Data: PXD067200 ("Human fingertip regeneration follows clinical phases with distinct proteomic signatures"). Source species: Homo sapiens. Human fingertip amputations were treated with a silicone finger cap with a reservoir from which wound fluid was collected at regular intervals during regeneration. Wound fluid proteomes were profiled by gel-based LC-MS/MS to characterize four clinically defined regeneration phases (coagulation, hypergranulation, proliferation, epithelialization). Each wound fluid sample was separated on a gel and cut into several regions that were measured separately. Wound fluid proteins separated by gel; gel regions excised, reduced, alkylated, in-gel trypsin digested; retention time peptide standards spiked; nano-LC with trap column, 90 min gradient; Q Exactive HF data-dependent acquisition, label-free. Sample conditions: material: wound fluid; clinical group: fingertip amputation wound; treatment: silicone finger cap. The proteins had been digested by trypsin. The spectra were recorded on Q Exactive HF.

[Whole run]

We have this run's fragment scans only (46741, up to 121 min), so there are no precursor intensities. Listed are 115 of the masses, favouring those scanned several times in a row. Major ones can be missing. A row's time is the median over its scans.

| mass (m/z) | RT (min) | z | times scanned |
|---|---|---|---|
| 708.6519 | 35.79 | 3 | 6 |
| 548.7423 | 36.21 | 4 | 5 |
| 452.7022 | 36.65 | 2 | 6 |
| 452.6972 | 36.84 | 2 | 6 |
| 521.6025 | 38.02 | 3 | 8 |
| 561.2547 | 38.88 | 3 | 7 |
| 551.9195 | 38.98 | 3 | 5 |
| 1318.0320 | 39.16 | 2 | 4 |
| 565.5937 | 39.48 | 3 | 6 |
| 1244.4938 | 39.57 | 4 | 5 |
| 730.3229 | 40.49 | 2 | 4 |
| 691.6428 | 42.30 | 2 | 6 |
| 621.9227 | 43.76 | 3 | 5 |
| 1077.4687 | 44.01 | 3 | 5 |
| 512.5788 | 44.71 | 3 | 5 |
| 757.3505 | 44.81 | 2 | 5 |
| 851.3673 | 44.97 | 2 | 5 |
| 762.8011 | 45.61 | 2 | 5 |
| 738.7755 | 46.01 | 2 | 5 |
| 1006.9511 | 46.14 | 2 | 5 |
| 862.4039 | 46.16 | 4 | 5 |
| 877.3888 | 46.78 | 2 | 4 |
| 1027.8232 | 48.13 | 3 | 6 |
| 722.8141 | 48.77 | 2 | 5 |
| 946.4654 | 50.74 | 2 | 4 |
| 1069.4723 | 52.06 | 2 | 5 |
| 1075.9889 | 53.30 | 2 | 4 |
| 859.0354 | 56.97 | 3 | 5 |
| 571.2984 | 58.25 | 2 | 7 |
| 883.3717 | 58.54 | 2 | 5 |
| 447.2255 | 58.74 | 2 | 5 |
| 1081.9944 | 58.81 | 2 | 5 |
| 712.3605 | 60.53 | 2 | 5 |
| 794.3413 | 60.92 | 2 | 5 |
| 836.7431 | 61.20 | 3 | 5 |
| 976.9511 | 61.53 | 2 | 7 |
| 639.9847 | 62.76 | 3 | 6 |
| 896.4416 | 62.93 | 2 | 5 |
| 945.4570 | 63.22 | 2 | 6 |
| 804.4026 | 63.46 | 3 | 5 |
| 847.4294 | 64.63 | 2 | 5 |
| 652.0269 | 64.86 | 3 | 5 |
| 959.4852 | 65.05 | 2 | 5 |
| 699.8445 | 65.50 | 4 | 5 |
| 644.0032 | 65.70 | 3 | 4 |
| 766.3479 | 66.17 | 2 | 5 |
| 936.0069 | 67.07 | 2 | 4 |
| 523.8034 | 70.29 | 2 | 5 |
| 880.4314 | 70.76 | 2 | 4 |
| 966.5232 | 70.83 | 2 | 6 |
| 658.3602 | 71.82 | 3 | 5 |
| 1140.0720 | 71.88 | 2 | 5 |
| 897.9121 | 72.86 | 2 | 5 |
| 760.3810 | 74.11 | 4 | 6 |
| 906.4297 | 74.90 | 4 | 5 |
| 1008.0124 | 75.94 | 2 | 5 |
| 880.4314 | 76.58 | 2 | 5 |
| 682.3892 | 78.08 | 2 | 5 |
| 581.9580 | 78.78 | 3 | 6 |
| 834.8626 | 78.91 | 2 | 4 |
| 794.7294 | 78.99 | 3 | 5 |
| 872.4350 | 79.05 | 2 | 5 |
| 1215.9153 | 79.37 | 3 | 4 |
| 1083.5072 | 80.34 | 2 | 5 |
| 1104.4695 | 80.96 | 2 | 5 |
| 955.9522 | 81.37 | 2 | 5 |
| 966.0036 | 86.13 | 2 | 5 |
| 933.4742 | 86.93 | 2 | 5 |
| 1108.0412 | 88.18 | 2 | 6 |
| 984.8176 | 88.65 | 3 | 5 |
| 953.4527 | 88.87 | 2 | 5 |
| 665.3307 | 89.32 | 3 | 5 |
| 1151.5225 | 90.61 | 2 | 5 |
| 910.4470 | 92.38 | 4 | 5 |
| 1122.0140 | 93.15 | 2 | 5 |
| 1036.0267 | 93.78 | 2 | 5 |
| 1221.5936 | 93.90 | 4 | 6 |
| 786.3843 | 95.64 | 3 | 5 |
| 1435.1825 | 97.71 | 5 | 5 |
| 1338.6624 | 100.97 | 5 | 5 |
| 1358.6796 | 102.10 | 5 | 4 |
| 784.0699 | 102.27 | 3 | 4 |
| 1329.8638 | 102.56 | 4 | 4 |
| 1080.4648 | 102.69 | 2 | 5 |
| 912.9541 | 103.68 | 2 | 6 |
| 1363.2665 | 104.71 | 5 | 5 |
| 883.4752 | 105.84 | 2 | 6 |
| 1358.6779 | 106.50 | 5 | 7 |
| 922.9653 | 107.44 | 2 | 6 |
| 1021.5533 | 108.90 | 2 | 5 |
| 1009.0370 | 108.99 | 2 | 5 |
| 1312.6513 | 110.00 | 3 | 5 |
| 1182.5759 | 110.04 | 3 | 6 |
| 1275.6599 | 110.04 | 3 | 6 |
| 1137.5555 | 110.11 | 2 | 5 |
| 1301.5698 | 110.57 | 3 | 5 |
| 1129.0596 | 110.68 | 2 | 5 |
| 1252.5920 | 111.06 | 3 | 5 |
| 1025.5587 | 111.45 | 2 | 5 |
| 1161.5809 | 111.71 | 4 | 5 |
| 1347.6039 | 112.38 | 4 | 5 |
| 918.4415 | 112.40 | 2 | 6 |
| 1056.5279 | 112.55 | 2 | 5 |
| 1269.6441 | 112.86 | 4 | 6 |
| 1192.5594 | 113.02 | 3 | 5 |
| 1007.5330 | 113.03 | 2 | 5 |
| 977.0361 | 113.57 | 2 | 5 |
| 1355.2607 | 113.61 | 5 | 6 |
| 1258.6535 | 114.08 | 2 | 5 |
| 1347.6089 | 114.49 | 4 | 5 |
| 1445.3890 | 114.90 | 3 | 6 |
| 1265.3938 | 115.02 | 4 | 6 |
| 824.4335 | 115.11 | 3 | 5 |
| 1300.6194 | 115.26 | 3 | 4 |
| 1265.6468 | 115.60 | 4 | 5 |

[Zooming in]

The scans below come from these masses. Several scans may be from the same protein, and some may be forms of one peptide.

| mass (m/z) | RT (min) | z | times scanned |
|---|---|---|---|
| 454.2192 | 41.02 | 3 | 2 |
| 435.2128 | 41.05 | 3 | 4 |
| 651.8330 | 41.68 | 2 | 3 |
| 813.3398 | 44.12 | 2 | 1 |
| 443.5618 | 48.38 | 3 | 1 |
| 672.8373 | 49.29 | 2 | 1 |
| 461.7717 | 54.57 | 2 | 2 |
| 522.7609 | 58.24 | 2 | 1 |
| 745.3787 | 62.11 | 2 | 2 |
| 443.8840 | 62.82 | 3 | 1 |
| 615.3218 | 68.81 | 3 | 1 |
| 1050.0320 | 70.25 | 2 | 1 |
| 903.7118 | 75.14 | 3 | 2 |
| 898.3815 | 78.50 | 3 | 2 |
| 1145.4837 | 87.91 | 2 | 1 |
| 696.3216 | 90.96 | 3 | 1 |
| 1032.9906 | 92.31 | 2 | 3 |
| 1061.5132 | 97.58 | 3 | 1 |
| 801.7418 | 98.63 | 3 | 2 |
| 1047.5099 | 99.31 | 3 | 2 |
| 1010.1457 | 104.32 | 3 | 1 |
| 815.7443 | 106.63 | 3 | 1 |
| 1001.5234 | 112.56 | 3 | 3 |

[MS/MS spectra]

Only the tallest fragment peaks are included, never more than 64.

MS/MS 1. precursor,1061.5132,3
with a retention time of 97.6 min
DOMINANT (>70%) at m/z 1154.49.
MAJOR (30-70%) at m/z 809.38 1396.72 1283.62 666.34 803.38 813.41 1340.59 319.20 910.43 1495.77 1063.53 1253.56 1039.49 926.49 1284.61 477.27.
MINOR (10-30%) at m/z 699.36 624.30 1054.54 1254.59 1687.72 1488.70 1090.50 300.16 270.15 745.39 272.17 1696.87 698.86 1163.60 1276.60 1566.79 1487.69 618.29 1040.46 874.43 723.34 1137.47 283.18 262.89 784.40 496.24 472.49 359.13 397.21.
Ion assignments:
ion	m/z
y3 +TAK	319.20
y5 +SA	477.27
y6 +M[+15.9949]	624.30
y8 +GQ	809.38
y9 +T	910.43
y11 +DE	1154.49
y12 +V	1253.56
y13 +S	1340.59
y14 +F	1487.69
y16 +AE	1687.72
b2 +[+26.0157]-KD	270.15
b4 +PE	496.24
b6 +GL	666.34
b7 +F	813.41
b8 +L	926.49
b9 +Q	1054.54
b11 +DN	1283.62
b12 +I	1396.72
b12++	698.86
b13 +V	1495.77
b14 +A	1566.79
y8-CH4SO	745.39
y11-CH4SO	1090.50
y11-NH3	1137.47
y12-H2O++	618.29
y13-CH4SO	1276.60
b19-H2O++	1063.53
int(EGL)	300.16
b12++ isotope	699.36
y14 isotope	1488.70
Putative peptide: [+26.0157]-KDPEGLFLQDNIVAEFSVDETGQM[+15.9949]SATAK
Estimated confidence: 0.65
Other possibilities: none of these 0.35
Protein: Retinol-binding protein 4 (RBP4, P02753), if the peptide is right

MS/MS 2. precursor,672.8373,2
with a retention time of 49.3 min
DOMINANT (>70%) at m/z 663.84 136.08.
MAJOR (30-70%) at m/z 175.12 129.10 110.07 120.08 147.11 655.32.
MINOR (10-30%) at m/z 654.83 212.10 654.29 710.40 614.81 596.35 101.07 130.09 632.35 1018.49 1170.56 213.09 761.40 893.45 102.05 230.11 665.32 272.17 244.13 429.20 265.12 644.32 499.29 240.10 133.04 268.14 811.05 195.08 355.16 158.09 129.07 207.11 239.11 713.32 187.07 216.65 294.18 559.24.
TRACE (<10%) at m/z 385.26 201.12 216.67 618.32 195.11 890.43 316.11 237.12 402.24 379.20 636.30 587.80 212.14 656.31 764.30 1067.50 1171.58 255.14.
Ion assignments:
ion	m/z
y1 +R	175.12
y5	632.35
y6 +E	761.40
y7 +E	890.43
y8 +Q	1018.49
y9++ +R	587.80
b5	713.32
b9	1170.56
y1-NH3	158.09
precursor-H2O++	663.84
Imm-Q	101.07
Imm-E	102.05
Imm-C(cam)	133.04
Putative peptide: [+42.0106]-QRQEELC[+57.0215]LAR
Estimated confidence: 0.80
Other possibilities: none of these 0.20
Protein: Retinol-binding protein 4 (RBP4, P02753), if the peptide is right

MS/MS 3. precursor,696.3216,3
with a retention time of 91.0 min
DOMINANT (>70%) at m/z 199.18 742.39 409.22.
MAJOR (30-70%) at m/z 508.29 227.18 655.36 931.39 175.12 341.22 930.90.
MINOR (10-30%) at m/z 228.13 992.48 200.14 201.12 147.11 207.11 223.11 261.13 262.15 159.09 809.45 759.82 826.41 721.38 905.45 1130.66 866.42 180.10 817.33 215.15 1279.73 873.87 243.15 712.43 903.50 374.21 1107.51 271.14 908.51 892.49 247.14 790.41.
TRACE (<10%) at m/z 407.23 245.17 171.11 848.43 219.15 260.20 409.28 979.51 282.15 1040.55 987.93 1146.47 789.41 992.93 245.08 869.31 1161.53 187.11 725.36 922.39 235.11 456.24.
Ion assignments:
ion	m/z
y1 +R	175.12
y2 +S	262.15
y3 +F	409.22
y4 +V	508.29
y5 +F	655.36
y6 +S	742.39
y7 +Y	905.45
y8 +S	992.48
y13++	759.82
y14++ +D	817.33
y15++ +L	873.87
y16++ +N	930.90
b2 +LL	227.18
b3 +N	341.22
y6-NH3	725.36
y16-NH3++	922.39
a2	199.18
int(LN-CO)	200.14
int(SF-CO)	207.11
int(FV-CO)	219.15
int(LN)	228.13
int(SF)	235.11
int(FV)	247.14
y16++ isotope	931.39
Putative peptide: LLNLDGTC[+57.0215]ADSYSFVFSR plus a sodium ion in place of a proton (+21.982 Da), site not determined
Estimated confidence: 0.90
Protein: Retinol-binding protein 4 (RBP4, P02753)

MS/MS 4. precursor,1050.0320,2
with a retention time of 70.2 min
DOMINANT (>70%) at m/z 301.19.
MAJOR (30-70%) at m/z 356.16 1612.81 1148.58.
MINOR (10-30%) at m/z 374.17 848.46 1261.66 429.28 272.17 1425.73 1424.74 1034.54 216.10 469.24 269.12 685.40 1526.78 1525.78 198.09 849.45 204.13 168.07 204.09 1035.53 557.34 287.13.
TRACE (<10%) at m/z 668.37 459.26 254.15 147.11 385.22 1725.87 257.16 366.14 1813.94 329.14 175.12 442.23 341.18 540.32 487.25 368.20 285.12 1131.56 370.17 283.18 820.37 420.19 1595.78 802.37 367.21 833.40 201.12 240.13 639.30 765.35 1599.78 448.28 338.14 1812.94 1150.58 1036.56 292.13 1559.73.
Ion assignments: none
Putative peptide: no reliable match

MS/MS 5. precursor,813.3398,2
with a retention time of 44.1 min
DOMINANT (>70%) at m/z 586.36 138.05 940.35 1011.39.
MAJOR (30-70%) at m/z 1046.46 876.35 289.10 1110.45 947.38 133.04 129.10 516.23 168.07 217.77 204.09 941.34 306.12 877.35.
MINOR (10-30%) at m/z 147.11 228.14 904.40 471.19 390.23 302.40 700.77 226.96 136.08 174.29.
Ion assignments:
ion	m/z
y8	940.35
y9 +A	1011.39
y10 +V	1110.45
b3 +AGC[+57.0215]	289.10
b5 +QV	516.23
Imm-C(cam)	133.04
Putative peptide: AGC[+57.0215]QVVAPSDMM[+31.9898]DGR
Estimated confidence: 0.20
Other possibilities: AGC[+57.0215]QVVAPSDM[+31.9898]MDGR 0.15; none of these 0.65
Positional isomers that this scan does not fully resolve.
Protein: Delta-aminolevulinic acid dehydratase (ALAD, P13716), if the peptide is right

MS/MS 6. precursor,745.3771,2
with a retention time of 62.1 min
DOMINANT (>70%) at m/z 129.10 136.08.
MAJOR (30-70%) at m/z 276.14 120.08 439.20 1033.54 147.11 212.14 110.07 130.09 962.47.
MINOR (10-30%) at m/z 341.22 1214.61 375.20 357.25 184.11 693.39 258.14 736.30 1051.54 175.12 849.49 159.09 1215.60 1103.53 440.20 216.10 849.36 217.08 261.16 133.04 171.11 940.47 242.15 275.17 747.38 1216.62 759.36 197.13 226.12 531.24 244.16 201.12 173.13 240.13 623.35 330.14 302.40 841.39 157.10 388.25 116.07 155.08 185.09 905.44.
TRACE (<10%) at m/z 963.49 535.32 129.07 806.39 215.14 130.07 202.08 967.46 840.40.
Ion assignments:
ion	m/z
y1 +K	147.11
y2 +Q	275.17
y3 +L	388.25
y4 +F	535.32
y6 +AS	693.39
y8 +GV	849.49
y9 +W[+15.9949]	1051.54
y10 +Y	1214.61
b2 +M[+15.9949]K	276.14
b3 +Y	439.20
b10	1215.60
y1-H2O	129.10
y1-NH3	130.09
y2-NH3	258.14
y9-H2O	1033.54
b2-CH4SO	212.14
b3-CH4SO	375.20
int(GV)	157.10
int(VA)	171.11
int(LQ)	242.15
int(FL)	261.16
Imm-F	120.08
Imm-Y	136.08
Imm-W	159.09
Putative peptide: M[+15.9949]KYW[+15.9949]GVASFLQK
Estimated confidence: 0.90
Protein: Retinol-binding protein 4 (RBP4, P02753)

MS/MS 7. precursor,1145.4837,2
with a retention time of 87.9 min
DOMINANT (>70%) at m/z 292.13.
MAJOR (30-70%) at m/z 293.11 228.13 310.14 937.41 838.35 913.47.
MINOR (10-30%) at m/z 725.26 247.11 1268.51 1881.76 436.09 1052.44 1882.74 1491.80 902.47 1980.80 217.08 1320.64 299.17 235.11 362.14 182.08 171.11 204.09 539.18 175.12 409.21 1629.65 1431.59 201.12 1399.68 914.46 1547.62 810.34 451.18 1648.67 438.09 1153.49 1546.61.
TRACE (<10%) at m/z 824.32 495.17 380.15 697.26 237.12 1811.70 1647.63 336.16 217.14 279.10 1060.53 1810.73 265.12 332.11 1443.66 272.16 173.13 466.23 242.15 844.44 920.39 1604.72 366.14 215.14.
Ion assignments:
ion	m/z
y1 +Y	182.08
y2 +Q	310.14
y3 +V	409.21
b5	539.18
b6 +W	725.26
b7 +I	838.35
b8 +V	937.41
b9 +D	1052.44
b10 +T	1153.49
b11 +D	1268.51
b12 +Y	1431.59
b13 +D	1546.61
b14 +T	1647.63
b14++	824.32
b15 +Y	1810.73
b16 +A	1881.76
b17 +V	1980.80
y2-H2O	292.13
y2-NH3	293.11
b8-NH3	920.39
b14-H2O	1629.65
a6	697.26
int(AVQ)	299.17
int(DTD)	332.11
int(TYA)	336.16
int(TDY-H2O)	362.14
int(TDY)	380.15
int(DTYA)	451.18
int(DTDY)	495.17
b13 isotope	1547.62
Putative peptide: GNDDHWIVDTDYDTYAVQY
Estimated confidence: 0.99
Protein: Retinol-binding protein 4 (RBP4, P02753)

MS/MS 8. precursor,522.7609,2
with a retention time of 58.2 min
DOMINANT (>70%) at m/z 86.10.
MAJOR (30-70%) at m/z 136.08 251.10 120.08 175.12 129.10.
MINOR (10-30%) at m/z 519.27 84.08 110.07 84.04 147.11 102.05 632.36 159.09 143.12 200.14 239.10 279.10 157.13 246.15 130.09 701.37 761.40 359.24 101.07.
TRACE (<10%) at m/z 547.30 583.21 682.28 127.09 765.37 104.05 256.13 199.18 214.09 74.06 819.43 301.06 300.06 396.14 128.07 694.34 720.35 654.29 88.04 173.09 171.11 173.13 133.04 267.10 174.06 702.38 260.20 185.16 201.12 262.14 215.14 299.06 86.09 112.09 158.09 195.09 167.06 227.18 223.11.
Ion assignments:
ion	m/z
y1 +R	175.12
y2 +A	246.15
y3 +L	359.24
y4 +C[+57.0215]	519.27
y5 +L	632.36
y6 +E	761.40
y1-NH3	158.09
b2-NH3	267.10
b3-NH3	396.14
a1	127.09
a2	256.13
Imm-E-H2O	84.04
Imm-L/I	86.10
Imm-Q	101.07
Imm-E	102.05
Imm-R-NH3	112.09
Imm-C(cam)	133.04
Putative peptide: [+26.0157]-QEELC[+57.0215]LAR
Estimated confidence: 0.80
Other possibilities: none of these 0.20
Protein: Retinol-binding protein 4 (RBP4, P02753), if the peptide is right

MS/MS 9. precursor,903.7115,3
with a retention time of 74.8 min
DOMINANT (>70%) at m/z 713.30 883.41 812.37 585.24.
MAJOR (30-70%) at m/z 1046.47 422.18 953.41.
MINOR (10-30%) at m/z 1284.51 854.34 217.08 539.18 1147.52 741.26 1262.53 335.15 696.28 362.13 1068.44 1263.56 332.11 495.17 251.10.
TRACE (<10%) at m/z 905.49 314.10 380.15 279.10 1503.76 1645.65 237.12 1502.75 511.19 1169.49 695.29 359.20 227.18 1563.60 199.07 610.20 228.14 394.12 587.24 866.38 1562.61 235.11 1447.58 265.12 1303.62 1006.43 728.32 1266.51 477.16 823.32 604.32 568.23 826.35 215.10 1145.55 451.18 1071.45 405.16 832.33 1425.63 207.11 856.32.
Ion assignments:
ion	m/z
y2 +C[+57.0215]R	335.15
y3 +S	422.18
y4 +Y	585.24
y5 +Q	713.30
y6 +V	812.37
y7 +A	883.41
y8 +Y	1046.47
y9 +T	1147.52
y10 +D	1262.53
y11 +Y	1425.63
b5	539.18
b6 +W[+15.9949]	741.26
b7 +I	854.34
b8 +V	953.41
b9 +D	1068.44
b10 +T	1169.49
b11 +D	1284.51
b12 +Y	1447.58
b13 +D	1562.61
b14++ +T	832.33
y3-NH3	405.16
y4-NH3	568.23
y5-H2O	695.29
y5-NH3	696.28
y7-NH3	866.38
b11-H2O	1266.51
b14-H2O	1645.65
b14-H2O++	823.32
a5	511.19
a7	826.35
int(DT-H2O)	199.07
int(YA-CO)	207.11
int(VD)	215.10
int(DT)	217.08
int(VQ)	228.14
int(YA)	235.11
int(TY-CO)	237.12
int(YS)	251.10
int(TY)	265.12
int(DY)	279.10
int(DTD-H2O)	314.10
int(DTD)	332.11
int(TDY-H2O)	362.13
int(TDY)	380.15
int(DYD)	394.12
int(DTYA)	451.18
int(DTDY)	495.17
Putative peptide: GNDDHW[+15.9949]IVDTDYDTYAVQYSC[+57.0215]R
Estimated confidence: 0.90
Protein: Retinol-binding protein 4 (RBP4, P02753)

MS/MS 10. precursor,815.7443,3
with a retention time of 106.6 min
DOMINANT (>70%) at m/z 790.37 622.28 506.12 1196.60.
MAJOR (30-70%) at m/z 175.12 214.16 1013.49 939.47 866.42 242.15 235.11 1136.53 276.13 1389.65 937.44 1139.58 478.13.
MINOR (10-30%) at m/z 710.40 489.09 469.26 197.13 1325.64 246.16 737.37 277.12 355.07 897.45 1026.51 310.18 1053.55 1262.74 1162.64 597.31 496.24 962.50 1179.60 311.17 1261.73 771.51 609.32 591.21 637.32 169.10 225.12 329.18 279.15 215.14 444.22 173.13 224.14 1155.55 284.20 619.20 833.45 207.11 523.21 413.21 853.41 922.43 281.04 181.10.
Ion assignments:
ion	m/z
y1 +R	175.12
y3 +FF	469.26
y4 +Q	597.31
y5 +L	710.40
y6++ +D	413.21
y7 +N	939.47
y9 +SL	1139.58
y10 +G	1196.60
b2 +[+42.0106]-HV	279.15
b4 +ED	523.21
b5 +V	622.28
b7 +PA	790.37
b8 +F	937.44
b10 +QA	1136.53
y7-NH3	922.43
int(ALG)	242.15
int(ALGS)	329.18
int(PAFQ)	444.22
Putative peptide: [+42.0106]-HVEDVPAFQALGSLNDLQFFR
Estimated confidence: 0.75
Other possibilities: none of these 0.25
Protein: Zinc-alpha-2-glycoprotein (AZGP1, P25311), if the peptide is right

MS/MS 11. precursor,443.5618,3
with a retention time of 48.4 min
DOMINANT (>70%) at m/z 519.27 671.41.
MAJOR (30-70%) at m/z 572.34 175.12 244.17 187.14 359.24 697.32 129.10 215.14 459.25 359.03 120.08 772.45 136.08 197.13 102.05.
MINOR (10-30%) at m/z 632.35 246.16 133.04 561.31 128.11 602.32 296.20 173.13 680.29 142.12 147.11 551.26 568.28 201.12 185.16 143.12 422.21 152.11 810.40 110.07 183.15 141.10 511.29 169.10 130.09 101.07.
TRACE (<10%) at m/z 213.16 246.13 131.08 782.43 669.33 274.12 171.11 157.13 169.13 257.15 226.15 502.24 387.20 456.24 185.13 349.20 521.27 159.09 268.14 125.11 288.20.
Ion assignments:
ion	m/z
y1 +R	175.12
y2 +A	246.16
y3 +L	359.24
y4 +C[+57.0215]	519.27
y5 +L	632.35
b4	568.28
b5 +E	697.32
b6 +L	810.40
y4-NH3	502.24
b3-NH3	422.21
b4-NH3	551.26
b5-NH3	680.29
a5	669.33
Imm-Q	101.07
Imm-E	102.05
Imm-C(cam)	133.04
Putative peptide: [+26.0157]-QRQEELC[+57.0215]LAR
Estimated confidence: 0.30
Other possibilities: none of these 0.70
Protein: Retinol-binding protein 4 (RBP4, P02753), if the peptide is right

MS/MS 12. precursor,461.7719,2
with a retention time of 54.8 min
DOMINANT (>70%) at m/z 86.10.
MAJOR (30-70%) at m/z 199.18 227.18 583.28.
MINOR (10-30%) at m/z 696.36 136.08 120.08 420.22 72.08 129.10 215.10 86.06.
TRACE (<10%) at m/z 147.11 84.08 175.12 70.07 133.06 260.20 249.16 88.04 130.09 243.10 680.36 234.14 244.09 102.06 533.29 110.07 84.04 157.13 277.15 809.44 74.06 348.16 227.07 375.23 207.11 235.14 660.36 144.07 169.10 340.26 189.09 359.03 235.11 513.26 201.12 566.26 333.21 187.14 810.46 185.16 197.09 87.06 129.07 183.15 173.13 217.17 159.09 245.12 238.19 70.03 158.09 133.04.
Ion assignments:
ion	m/z
y1 +K	147.11
y5	583.28
y6 +L	696.36
y7 +L	809.44
b2 +IL	227.18
b3 +L	340.26
y1-H2O	129.10
y1-NH3	130.09
y5-NH3	566.26
a2	199.18
Imm-P	70.07
Imm-Q-NH3	84.04
Imm-K-NH3	84.08
Imm-L/I	86.10
Imm-N	87.06
Putative peptide: ILLNPQD[-18.0106]K
Estimated confidence: 0.85
Other possibilities: none of these 0.15
Protein: Polymeric immunoglobulin receptor (PIGR, P01833)

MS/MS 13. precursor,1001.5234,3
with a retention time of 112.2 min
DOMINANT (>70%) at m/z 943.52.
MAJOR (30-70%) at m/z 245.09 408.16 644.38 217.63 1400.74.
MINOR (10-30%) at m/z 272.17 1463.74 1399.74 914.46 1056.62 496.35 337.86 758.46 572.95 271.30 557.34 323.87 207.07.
Ion assignments:
ion	m/z
y5	557.34
y6 +S	644.38
y9 +GEI	943.52
y10 +I	1056.62
y13 +PM[+15.9949]Y	1463.74
b5	496.35
int(PM[+15.9949]Y)	408.16
Putative peptide: LVIGLFC[+57.0215]GLC[+57.0215]TGFVPM[+15.9949]YIGEISPTALR selected as M+2
Estimated confidence: 0.55
Other possibilities: none of these 0.45
Protein: Solute carrier family 2, facilitated glucose transporter member 14 (SLC2A14, Q8TDB8) (or a close relative), if the peptide is right

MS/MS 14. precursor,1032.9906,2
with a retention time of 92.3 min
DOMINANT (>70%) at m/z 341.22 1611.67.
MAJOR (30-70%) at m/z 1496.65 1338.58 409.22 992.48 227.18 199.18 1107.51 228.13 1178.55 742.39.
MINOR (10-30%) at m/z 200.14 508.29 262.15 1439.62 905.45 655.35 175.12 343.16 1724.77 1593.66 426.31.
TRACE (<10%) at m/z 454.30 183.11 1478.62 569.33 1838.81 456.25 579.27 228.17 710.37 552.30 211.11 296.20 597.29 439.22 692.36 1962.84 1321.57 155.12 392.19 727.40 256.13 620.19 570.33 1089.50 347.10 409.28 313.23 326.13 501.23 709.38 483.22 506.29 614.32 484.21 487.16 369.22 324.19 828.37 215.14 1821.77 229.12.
Relative to scan 3, this peptide measures about 21.98 Da lighter. Shared peaks include that scan's y1, y2, y3, y4, y5, y6, y7 and y8.
Ion assignments:
ion	m/z
y1 +R	175.12
y2 +S	262.15
y3 +F	409.22
y4 +V	508.29
y5 +F	655.35
y6 +S	742.39
y7 +Y	905.45
y8 +S	992.48
y9 +D	1107.51
y10 +A	1178.55
y11 +C[+57.0215]	1338.58
y12 +T	1439.62
y13 +G	1496.65
y14 +D	1611.67
y15 +L	1724.77
y16 +N	1838.81
b2 +LL	227.18
b3 +N	341.22
b4 +L	454.30
b5 +D	569.33
b7 +GT	727.40
y3-NH3	392.19
y9-H2O	1089.50
y13-H2O	1478.62
y14-H2O	1593.66
y16-NH3	1821.77
b3-NH3	324.19
b5-NH3	552.30
b7-NH3	710.37
a2	199.18
a3	313.23
a4	426.31
int(LN-CO)	200.14
int(LN)	228.13
int(LD)	229.12
int(NLD)	343.16
int(C[+57.0215]AD)	347.10
int(LNLD)	456.25
Putative peptide: LLNLDGTC[+57.0215]ADSYSFVFSR
Estimated confidence: 0.99
Protein: Retinol-binding protein 4 (RBP4, P02753)

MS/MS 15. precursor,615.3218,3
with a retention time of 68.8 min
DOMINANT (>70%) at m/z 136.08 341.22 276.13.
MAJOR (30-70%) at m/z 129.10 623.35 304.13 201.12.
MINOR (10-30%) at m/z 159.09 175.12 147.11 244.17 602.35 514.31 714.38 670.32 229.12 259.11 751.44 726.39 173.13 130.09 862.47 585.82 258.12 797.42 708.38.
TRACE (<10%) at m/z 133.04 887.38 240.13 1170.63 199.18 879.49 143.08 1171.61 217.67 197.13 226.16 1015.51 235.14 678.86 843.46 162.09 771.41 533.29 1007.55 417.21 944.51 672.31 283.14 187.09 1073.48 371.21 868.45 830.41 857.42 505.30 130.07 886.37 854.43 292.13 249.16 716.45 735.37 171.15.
Ion assignments:
ion	m/z
y1 +K	147.11
y2 +P	244.17
y3 +P	341.22
y4++ +Q	235.14
y6 +PG	623.35
y7 +K	751.44
y10 +YQQ	1170.63
y10++	585.82
y11++ +W	678.86
y12++ +A	714.38
b2 +[+26.0157]-NY	304.13
b3 +L	417.21
y1-H2O	129.10
y1-NH3	130.09
y2-H2O	226.16
y8-NH3	862.47
a2	276.13
int(AW)	258.12
int(PGQ)	283.14
int(YQ)	292.13
int(LAW)	371.21
Imm-Y	136.08
Imm-W	159.09
Putative peptide: [+26.0157]-NYLAWYQQKPGQPPK
Estimated confidence: 0.85
Other possibilities: none of these 0.15
Protein: Immunoglobulin kappa variable 4-1 (IGKV4-1, P06312)

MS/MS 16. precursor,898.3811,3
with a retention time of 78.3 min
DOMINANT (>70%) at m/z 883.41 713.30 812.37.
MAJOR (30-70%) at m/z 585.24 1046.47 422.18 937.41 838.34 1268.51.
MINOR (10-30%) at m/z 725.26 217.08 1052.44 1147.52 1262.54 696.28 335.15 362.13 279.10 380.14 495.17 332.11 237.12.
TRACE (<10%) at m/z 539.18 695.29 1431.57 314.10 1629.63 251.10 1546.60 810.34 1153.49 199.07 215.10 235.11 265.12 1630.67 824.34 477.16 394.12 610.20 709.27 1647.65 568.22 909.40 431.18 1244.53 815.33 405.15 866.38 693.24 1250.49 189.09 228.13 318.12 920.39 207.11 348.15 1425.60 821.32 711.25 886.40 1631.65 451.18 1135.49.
Compared with scan 9, the neutral mass is about 15.99 Da lighter. The peaks in common include that scan's y4, y5, y6, y7, y8, y9, y10 and y11. Shifted by that mass: that scan's b6 to 725.26, b7 to 838.34, b8 to 937.41, b9 to 1052.44, b10 to 1153.49.
Ion assignments:
ion	m/z
y2 +C[+57.0215]R	335.15
y3 +S	422.18
y4 +Y	585.24
y5 +Q	713.30
y6 +V	812.37
y7 +A	883.41
y8 +Y	1046.47
y9 +T	1147.52
y10 +D	1262.54
y11 +Y	1425.60
b5	539.18
b6 +W	725.26
b7 +I	838.34
b8 +V	937.41
b9 +D	1052.44
b10 +T	1153.49
b11 +D	1268.51
b12 +Y	1431.57
b13 +D	1546.60
b14 +T	1647.65
b14++	824.34
y2-NH3	318.12
y3-NH3	405.15
y4-NH3	568.22
y5-H2O	695.29
y5-NH3	696.28
y5-H2O++	348.15
y7-NH3	866.38
y10-H2O	1244.53
b7-NH3	821.32
b8-NH3	920.39
b10-H2O	1135.49
b11-H2O	1250.49
b14-H2O	1629.63
a7	810.34
int(DT-CO)	189.09
int(DT-H2O)	199.07
int(YA-CO)	207.11
int(VD)	215.10
int(DT)	217.08
int(VQ)	228.13
int(YA)	235.11
int(TY-CO)	237.12
int(YS)	251.10
int(TY)	265.12
int(DY)	279.10
int(DTD-H2O)	314.10
int(DTD)	332.11
int(TDY-H2O)	362.13
int(TDY)	380.14
int(DYD)	394.12
int(VDTD)	431.18
int(DTYA)	451.18
int(DTDY)	495.17
Putative peptide: GNDDHWIVDTDYDTYAVQYSC[+57.0215]R
Estimated confidence: 0.99
Protein: Retinol-binding protein 4 (RBP4, P02753)

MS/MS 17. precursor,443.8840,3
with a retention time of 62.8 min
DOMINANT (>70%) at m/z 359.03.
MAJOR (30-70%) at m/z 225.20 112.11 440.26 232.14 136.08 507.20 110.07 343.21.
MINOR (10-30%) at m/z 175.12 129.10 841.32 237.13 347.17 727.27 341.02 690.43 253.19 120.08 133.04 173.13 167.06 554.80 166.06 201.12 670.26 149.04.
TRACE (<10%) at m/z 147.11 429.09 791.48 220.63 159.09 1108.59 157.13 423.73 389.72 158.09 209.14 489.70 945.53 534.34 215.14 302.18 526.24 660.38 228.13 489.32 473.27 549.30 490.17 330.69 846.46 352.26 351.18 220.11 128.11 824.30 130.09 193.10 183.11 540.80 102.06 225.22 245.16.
Ion assignments:
ion	m/z
y1 +R	175.12
y2 +G	232.14
y3 +D	347.17
y4 +C[+57.0215]	507.20
y5 +Y	670.26
y6 +G	727.27
y7 +N	841.32
y8++ +H	489.70
b2 +[+26.0157]-LI	253.19
b3 +V	352.26
b4 +H	489.32
b4++	245.16
b5++ +N	302.18
b6 +G	660.38
b6++	330.69
y1-NH3	158.09
y4-NH3	490.17
y7-NH3	824.30
a1	112.11
a2	225.20
int(VH-CO)	209.14
int(VH)	237.13
int(VHN)	351.18
Imm-H	110.07
Imm-C(cam)	133.04
Imm-Y	136.08
Putative peptide: [+26.0157]-LIVHNGYC[+57.0215]DGR
Estimated confidence: 0.85
Other possibilities: none of these 0.15
Protein: Retinol-binding protein 4 (RBP4, P02753)

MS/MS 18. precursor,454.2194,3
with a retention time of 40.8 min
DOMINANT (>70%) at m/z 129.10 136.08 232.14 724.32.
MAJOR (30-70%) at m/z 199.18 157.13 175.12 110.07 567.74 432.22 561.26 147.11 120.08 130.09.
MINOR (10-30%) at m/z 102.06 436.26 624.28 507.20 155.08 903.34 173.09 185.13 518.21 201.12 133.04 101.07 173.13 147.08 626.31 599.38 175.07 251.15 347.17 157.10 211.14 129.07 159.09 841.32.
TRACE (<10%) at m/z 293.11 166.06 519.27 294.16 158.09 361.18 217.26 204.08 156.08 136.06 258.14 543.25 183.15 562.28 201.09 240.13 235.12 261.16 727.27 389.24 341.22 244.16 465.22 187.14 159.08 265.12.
Against scan 17, this peptide measures about 31.01 Da heavier. Shared peaks include scan 17's y1, y2, y3, y4, y6 and y7.
Ion assignments:
ion	m/z
y1 +R	175.12
y2 +G	232.14
y3 +D	347.17
y4 +C[+57.0215]	507.20
y6 +GY	727.27
y7 +N	841.32
y8++ +H[+57.0215]	518.21
y9++ +V	567.74
y10++ +I	624.28
y1-NH3	158.09
a2	199.18
int(VH[+57.0215]NG)	465.22
Imm-H	110.07
Imm-C(cam)	133.04
Imm-Y	136.08
Putative peptide: LIVH[+57.0215]NGYC[+57.0215]DGR
Estimated confidence: 0.90
Protein: Retinol-binding protein 4 (RBP4, P02753)

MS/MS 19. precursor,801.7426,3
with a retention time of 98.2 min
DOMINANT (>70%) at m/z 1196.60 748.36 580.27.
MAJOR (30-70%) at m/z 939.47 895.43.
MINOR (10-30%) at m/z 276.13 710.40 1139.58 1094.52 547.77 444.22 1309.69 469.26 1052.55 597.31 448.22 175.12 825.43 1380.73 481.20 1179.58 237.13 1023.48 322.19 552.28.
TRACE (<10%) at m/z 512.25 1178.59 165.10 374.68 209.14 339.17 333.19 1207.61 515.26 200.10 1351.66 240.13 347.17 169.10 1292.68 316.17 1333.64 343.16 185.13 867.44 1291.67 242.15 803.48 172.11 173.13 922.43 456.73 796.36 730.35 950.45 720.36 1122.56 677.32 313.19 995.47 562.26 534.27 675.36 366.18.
Ion assignments:
ion	m/z
y1 +R	175.12
y2 +F	322.19
y3 +F	469.26
y4 +Q	597.31
y5 +L	710.40
y6 +D	825.43
y7 +N	939.47
y8 +L	1052.55
y9 +S	1139.58
y10 +G	1196.60
y11 +L	1309.69
y12 +A	1380.73
b2 +HV	237.13
b3 +E	366.18
b4 +D	481.20
b5 +V	580.27
b6 +P	677.32
b6++	339.17
b7 +A	748.36
b7++	374.68
b8 +F	895.43
b8++	448.22
b9 +Q	1023.48
b9++	512.25
b10 +A	1094.52
b10++	547.77
b11 +L	1207.61
b13 +GS	1351.66
y7-NH3	922.43
y9-NH3	1122.56
y10-H2O	1178.59
y10-NH3	1179.58
y11-H2O	1291.67
b5-H2O	562.26
b7-H2O	730.35
b13-H2O	1333.64
a2	209.14
a5	552.28
a7	720.36
a8	867.44
int(PA)	169.10
int(QA-CO)	172.11
int(AL)	185.13
int(QA)	200.10
int(LQ)	242.15
int(FQ)	276.13
int(QAL)	313.19
int(PAF)	316.17
int(LND)	343.16
int(AFQ)	347.17
int(PAFQ)	444.22
int(PAFQA)	515.26
y11-H2O isotope	1292.68
Putative peptide: HVEDVPAFQALGSLNDLQFFR
Estimated confidence: 0.99
Protein: Zinc-alpha-2-glycoprotein (AZGP1, P25311)

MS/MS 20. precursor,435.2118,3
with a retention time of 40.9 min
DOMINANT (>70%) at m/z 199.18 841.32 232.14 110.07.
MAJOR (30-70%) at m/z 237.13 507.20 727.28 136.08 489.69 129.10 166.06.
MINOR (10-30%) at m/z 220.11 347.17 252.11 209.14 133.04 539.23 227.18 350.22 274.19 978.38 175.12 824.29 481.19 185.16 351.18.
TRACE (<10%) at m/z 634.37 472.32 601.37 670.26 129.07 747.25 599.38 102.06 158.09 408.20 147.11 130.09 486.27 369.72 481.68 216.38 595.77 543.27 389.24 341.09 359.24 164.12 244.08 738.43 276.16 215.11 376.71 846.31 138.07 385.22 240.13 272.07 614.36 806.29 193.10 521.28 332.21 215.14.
Compared with scan 18, this peptide measures about 57.02 Da lighter. Recurring here: scan 18's y1, y2, y3, y4, y6 and y7. Moved by the same mass, divided by the ion's charge: scan 18's y8++ to 489.69, y9++ to 539.23, y10++ to 595.77.
Ion assignments:
ion	m/z
y1 +R	175.12
y2 +G	232.14
y3 +D	347.17
y4 +C[+57.0215]	507.20
y5 +Y	670.26
y6 +G	727.28
y7 +N	841.32
y8 +H	978.38
y8++	489.69
y9++ +V	539.23
y10++ +I	595.77
b2 +LI	227.18
b6	634.37
y1-NH3	158.09
y2-NH3	215.11
y7-NH3	824.29
y8-NH3++	481.19
a2	199.18
int(VH-CO)	209.14
int(VH)	237.13
int(HN)	252.11
int(IVH)	350.22
int(VHN)	351.18
int(VHNG)	408.20
Imm-H	110.07
Imm-C(cam)	133.04
Imm-Y	136.08
Putative peptide: LIVHNGYC[+57.0215]DGR
Estimated confidence: 0.99
Protein: Retinol-binding protein 4 (RBP4, P02753)

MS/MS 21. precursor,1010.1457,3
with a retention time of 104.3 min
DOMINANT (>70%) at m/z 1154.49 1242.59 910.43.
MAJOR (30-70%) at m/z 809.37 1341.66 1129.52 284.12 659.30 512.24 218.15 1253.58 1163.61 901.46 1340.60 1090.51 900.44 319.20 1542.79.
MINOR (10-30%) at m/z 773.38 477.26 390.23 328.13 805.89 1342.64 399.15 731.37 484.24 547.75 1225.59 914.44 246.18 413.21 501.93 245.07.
Ion assignments:
ion	m/z
y2 +AK	218.15
y3 +T	319.20
y4 +A	390.23
y5 +S	477.26
y8 +GQM[+15.9949]	809.37
y9 +T	910.43
y11 +DE	1154.49
y12 +V	1253.58
y13 +S	1340.60
b4	399.15
b5 +L	512.24
b6 +F	659.30
b8 +LQ	900.44
b10 +DN	1129.52
b11 +I	1242.59
b12 +V	1341.66
b11-NH3	1225.59
a5	484.24
int(DE)	245.07
int(PEG)	284.12
Putative peptide: DPEGLFLQDNIVAEFSVDETGQM[+15.9949]SATAK
Estimated confidence: 0.99
Protein: Retinol-binding protein 4 (RBP4, P02753)

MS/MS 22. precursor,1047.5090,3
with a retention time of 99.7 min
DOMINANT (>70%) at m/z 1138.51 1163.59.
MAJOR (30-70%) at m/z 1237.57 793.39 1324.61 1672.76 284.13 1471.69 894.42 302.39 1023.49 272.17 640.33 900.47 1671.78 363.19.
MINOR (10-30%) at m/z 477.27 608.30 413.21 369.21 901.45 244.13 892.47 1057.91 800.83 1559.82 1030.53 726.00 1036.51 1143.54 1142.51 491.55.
Ion assignments:
ion	m/z
y5	477.27
y6 +M	608.30
y8 +GQ	793.39
y9 +T	894.42
y10 +E	1023.49
y11 +D	1138.51
y12 +V	1237.57
y13 +S	1324.61
y14 +F	1471.69
y16 +AE	1671.78
b2 +KD	244.13
b6	640.33
b8 +FL	900.47
int(PEG)	284.13
Putative peptide: KDPEGLFLQDNIVAEFSVDETGQMSATAK
Estimated confidence: 0.90
Protein: Retinol-binding protein 4 (RBP4, P02753)

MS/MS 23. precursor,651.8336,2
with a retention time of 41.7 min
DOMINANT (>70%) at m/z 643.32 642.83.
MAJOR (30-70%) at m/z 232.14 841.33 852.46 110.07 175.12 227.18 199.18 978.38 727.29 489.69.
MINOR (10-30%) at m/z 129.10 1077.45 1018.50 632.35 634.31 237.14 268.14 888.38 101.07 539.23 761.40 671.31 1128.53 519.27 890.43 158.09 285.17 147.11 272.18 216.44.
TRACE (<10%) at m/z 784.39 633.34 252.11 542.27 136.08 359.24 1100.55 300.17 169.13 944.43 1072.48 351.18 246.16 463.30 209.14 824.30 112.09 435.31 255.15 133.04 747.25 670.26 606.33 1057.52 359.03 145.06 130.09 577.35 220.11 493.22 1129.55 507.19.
Ion assignments:
ion	m/z
y1 +R	175.12
y2 +A	246.16
y3 +L	359.24
y4 +C[+57.0215]	519.27
y5 +L	632.35
y6 +E	761.40
y7 +E	890.43
y8 +Q	1018.50
b2 +QR	285.17
b4 +QE	542.27
b5 +E	671.31
b6 +L	784.39
b7 +C[+57.0215]	944.43
b8 +L	1057.52
b9 +A	1128.53
y1-NH3	158.09
b2-NH3	268.14
a1	101.07
a9	1100.55
precursor-H2O++	642.83
precursor-NH3++	643.32
Imm-R-NH3	112.09
Imm-C(cam)	133.04
Putative peptide: QRQEELC[+57.0215]LAR
Estimated confidence: 0.99
Protein: Retinol-binding protein 4 (RBP4, P02753)
Likely co-fragmented peptide: LIVHNGYC[+57.0215]DGR [z=2] - b2 227.18, y2 232.14, b4 463.30, b5 577.35, y5 670.26, y6 727.29, y7 841.33, y8 978.38, y9 1077.45

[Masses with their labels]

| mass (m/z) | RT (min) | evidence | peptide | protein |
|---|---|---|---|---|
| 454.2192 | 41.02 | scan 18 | LIVH[+57.0215]NGYC[+57.0215]DGR | RBP4 |
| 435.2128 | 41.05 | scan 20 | LIVHNGYC[+57.0215]DGR | RBP4 |
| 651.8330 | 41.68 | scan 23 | QRQEELC[+57.0215]LAR | RBP4 |
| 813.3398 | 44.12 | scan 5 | AGC[+57.0215]QVVAPSDMM[+31.9898]DGR (only a guess) | ALAD, if the peptide is right |
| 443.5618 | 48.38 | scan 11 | [+26.0157]-QRQEELC[+57.0215]LAR (only a guess) | RBP4, if the peptide is right |
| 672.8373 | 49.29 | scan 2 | [+42.0106]-QRQEELC[+57.0215]LAR (uncertain) | RBP4, if the peptide is right |
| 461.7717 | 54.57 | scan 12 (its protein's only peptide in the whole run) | ILLNPQD[-18.0106]K | PIGR (rests on one peptide) |
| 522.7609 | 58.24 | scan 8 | [+26.0157]-QEELC[+57.0215]LAR (uncertain) | RBP4, if the peptide is right |
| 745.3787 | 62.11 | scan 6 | M[+15.9949]KYW[+15.9949]GVASFLQK | RBP4 |
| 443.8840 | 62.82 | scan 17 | [+26.0157]-LIVHNGYC[+57.0215]DGR | RBP4 |
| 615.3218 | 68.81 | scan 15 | [+26.0157]-NYLAWYQQKPGQPPK | IGKV4-1 |
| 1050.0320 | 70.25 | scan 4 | unknown | - |
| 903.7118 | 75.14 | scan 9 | GNDDHW[+15.9949]IVDTDYDTYAVQYSC[+57.0215]R | RBP4 |
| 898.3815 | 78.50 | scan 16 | GNDDHWIVDTDYDTYAVQYSC[+57.0215]R | RBP4 |
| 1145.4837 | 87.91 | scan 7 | GNDDHWIVDTDYDTYAVQY | RBP4 |
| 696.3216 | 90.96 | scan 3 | LLNLDGTC[+57.0215]ADSYSFVFSR + a sodium ion in place of a proton (+21.982 Da) (site open) | RBP4 |
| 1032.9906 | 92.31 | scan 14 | LLNLDGTC[+57.0215]ADSYSFVFSR | RBP4 |
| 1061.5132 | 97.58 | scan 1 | [+26.0157]-KDPEGLFLQDNIVAEFSVDETGQM[+15.9949]SATAK (uncertain) | RBP4, if the peptide is right |
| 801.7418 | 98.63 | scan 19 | HVEDVPAFQALGSLNDLQFFR | AZGP1 |
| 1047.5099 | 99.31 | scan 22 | KDPEGLFLQDNIVAEFSVDETGQMSATAK | RBP4 |
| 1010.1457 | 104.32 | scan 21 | DPEGLFLQDNIVAEFSVDETGQM[+15.9949]SATAK | RBP4 |
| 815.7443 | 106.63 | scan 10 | [+42.0106]-HVEDVPAFQALGSLNDLQFFR (uncertain) | AZGP1, if the peptide is right |
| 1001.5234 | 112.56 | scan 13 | LVIGLFC[+57.0215]GLC[+57.0215]TGFVPM[+15.9949]YIGEISPTALR selected as M+2 (uncertain) | SLC2A14 (or a close relative), if the peptide is right |

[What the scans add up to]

- Scans 3, 6, 7, 9, 14, 16, 17, 18, 20, 21, 22 and 23: 8 peptides of Retinol-binding protein 4 (RBP4, P02753). These scans cover residues 48-76, 106-157, 172-181 and 185-195 of its 201 residues. Scans 1, 2, 8 and 11 may belong here too.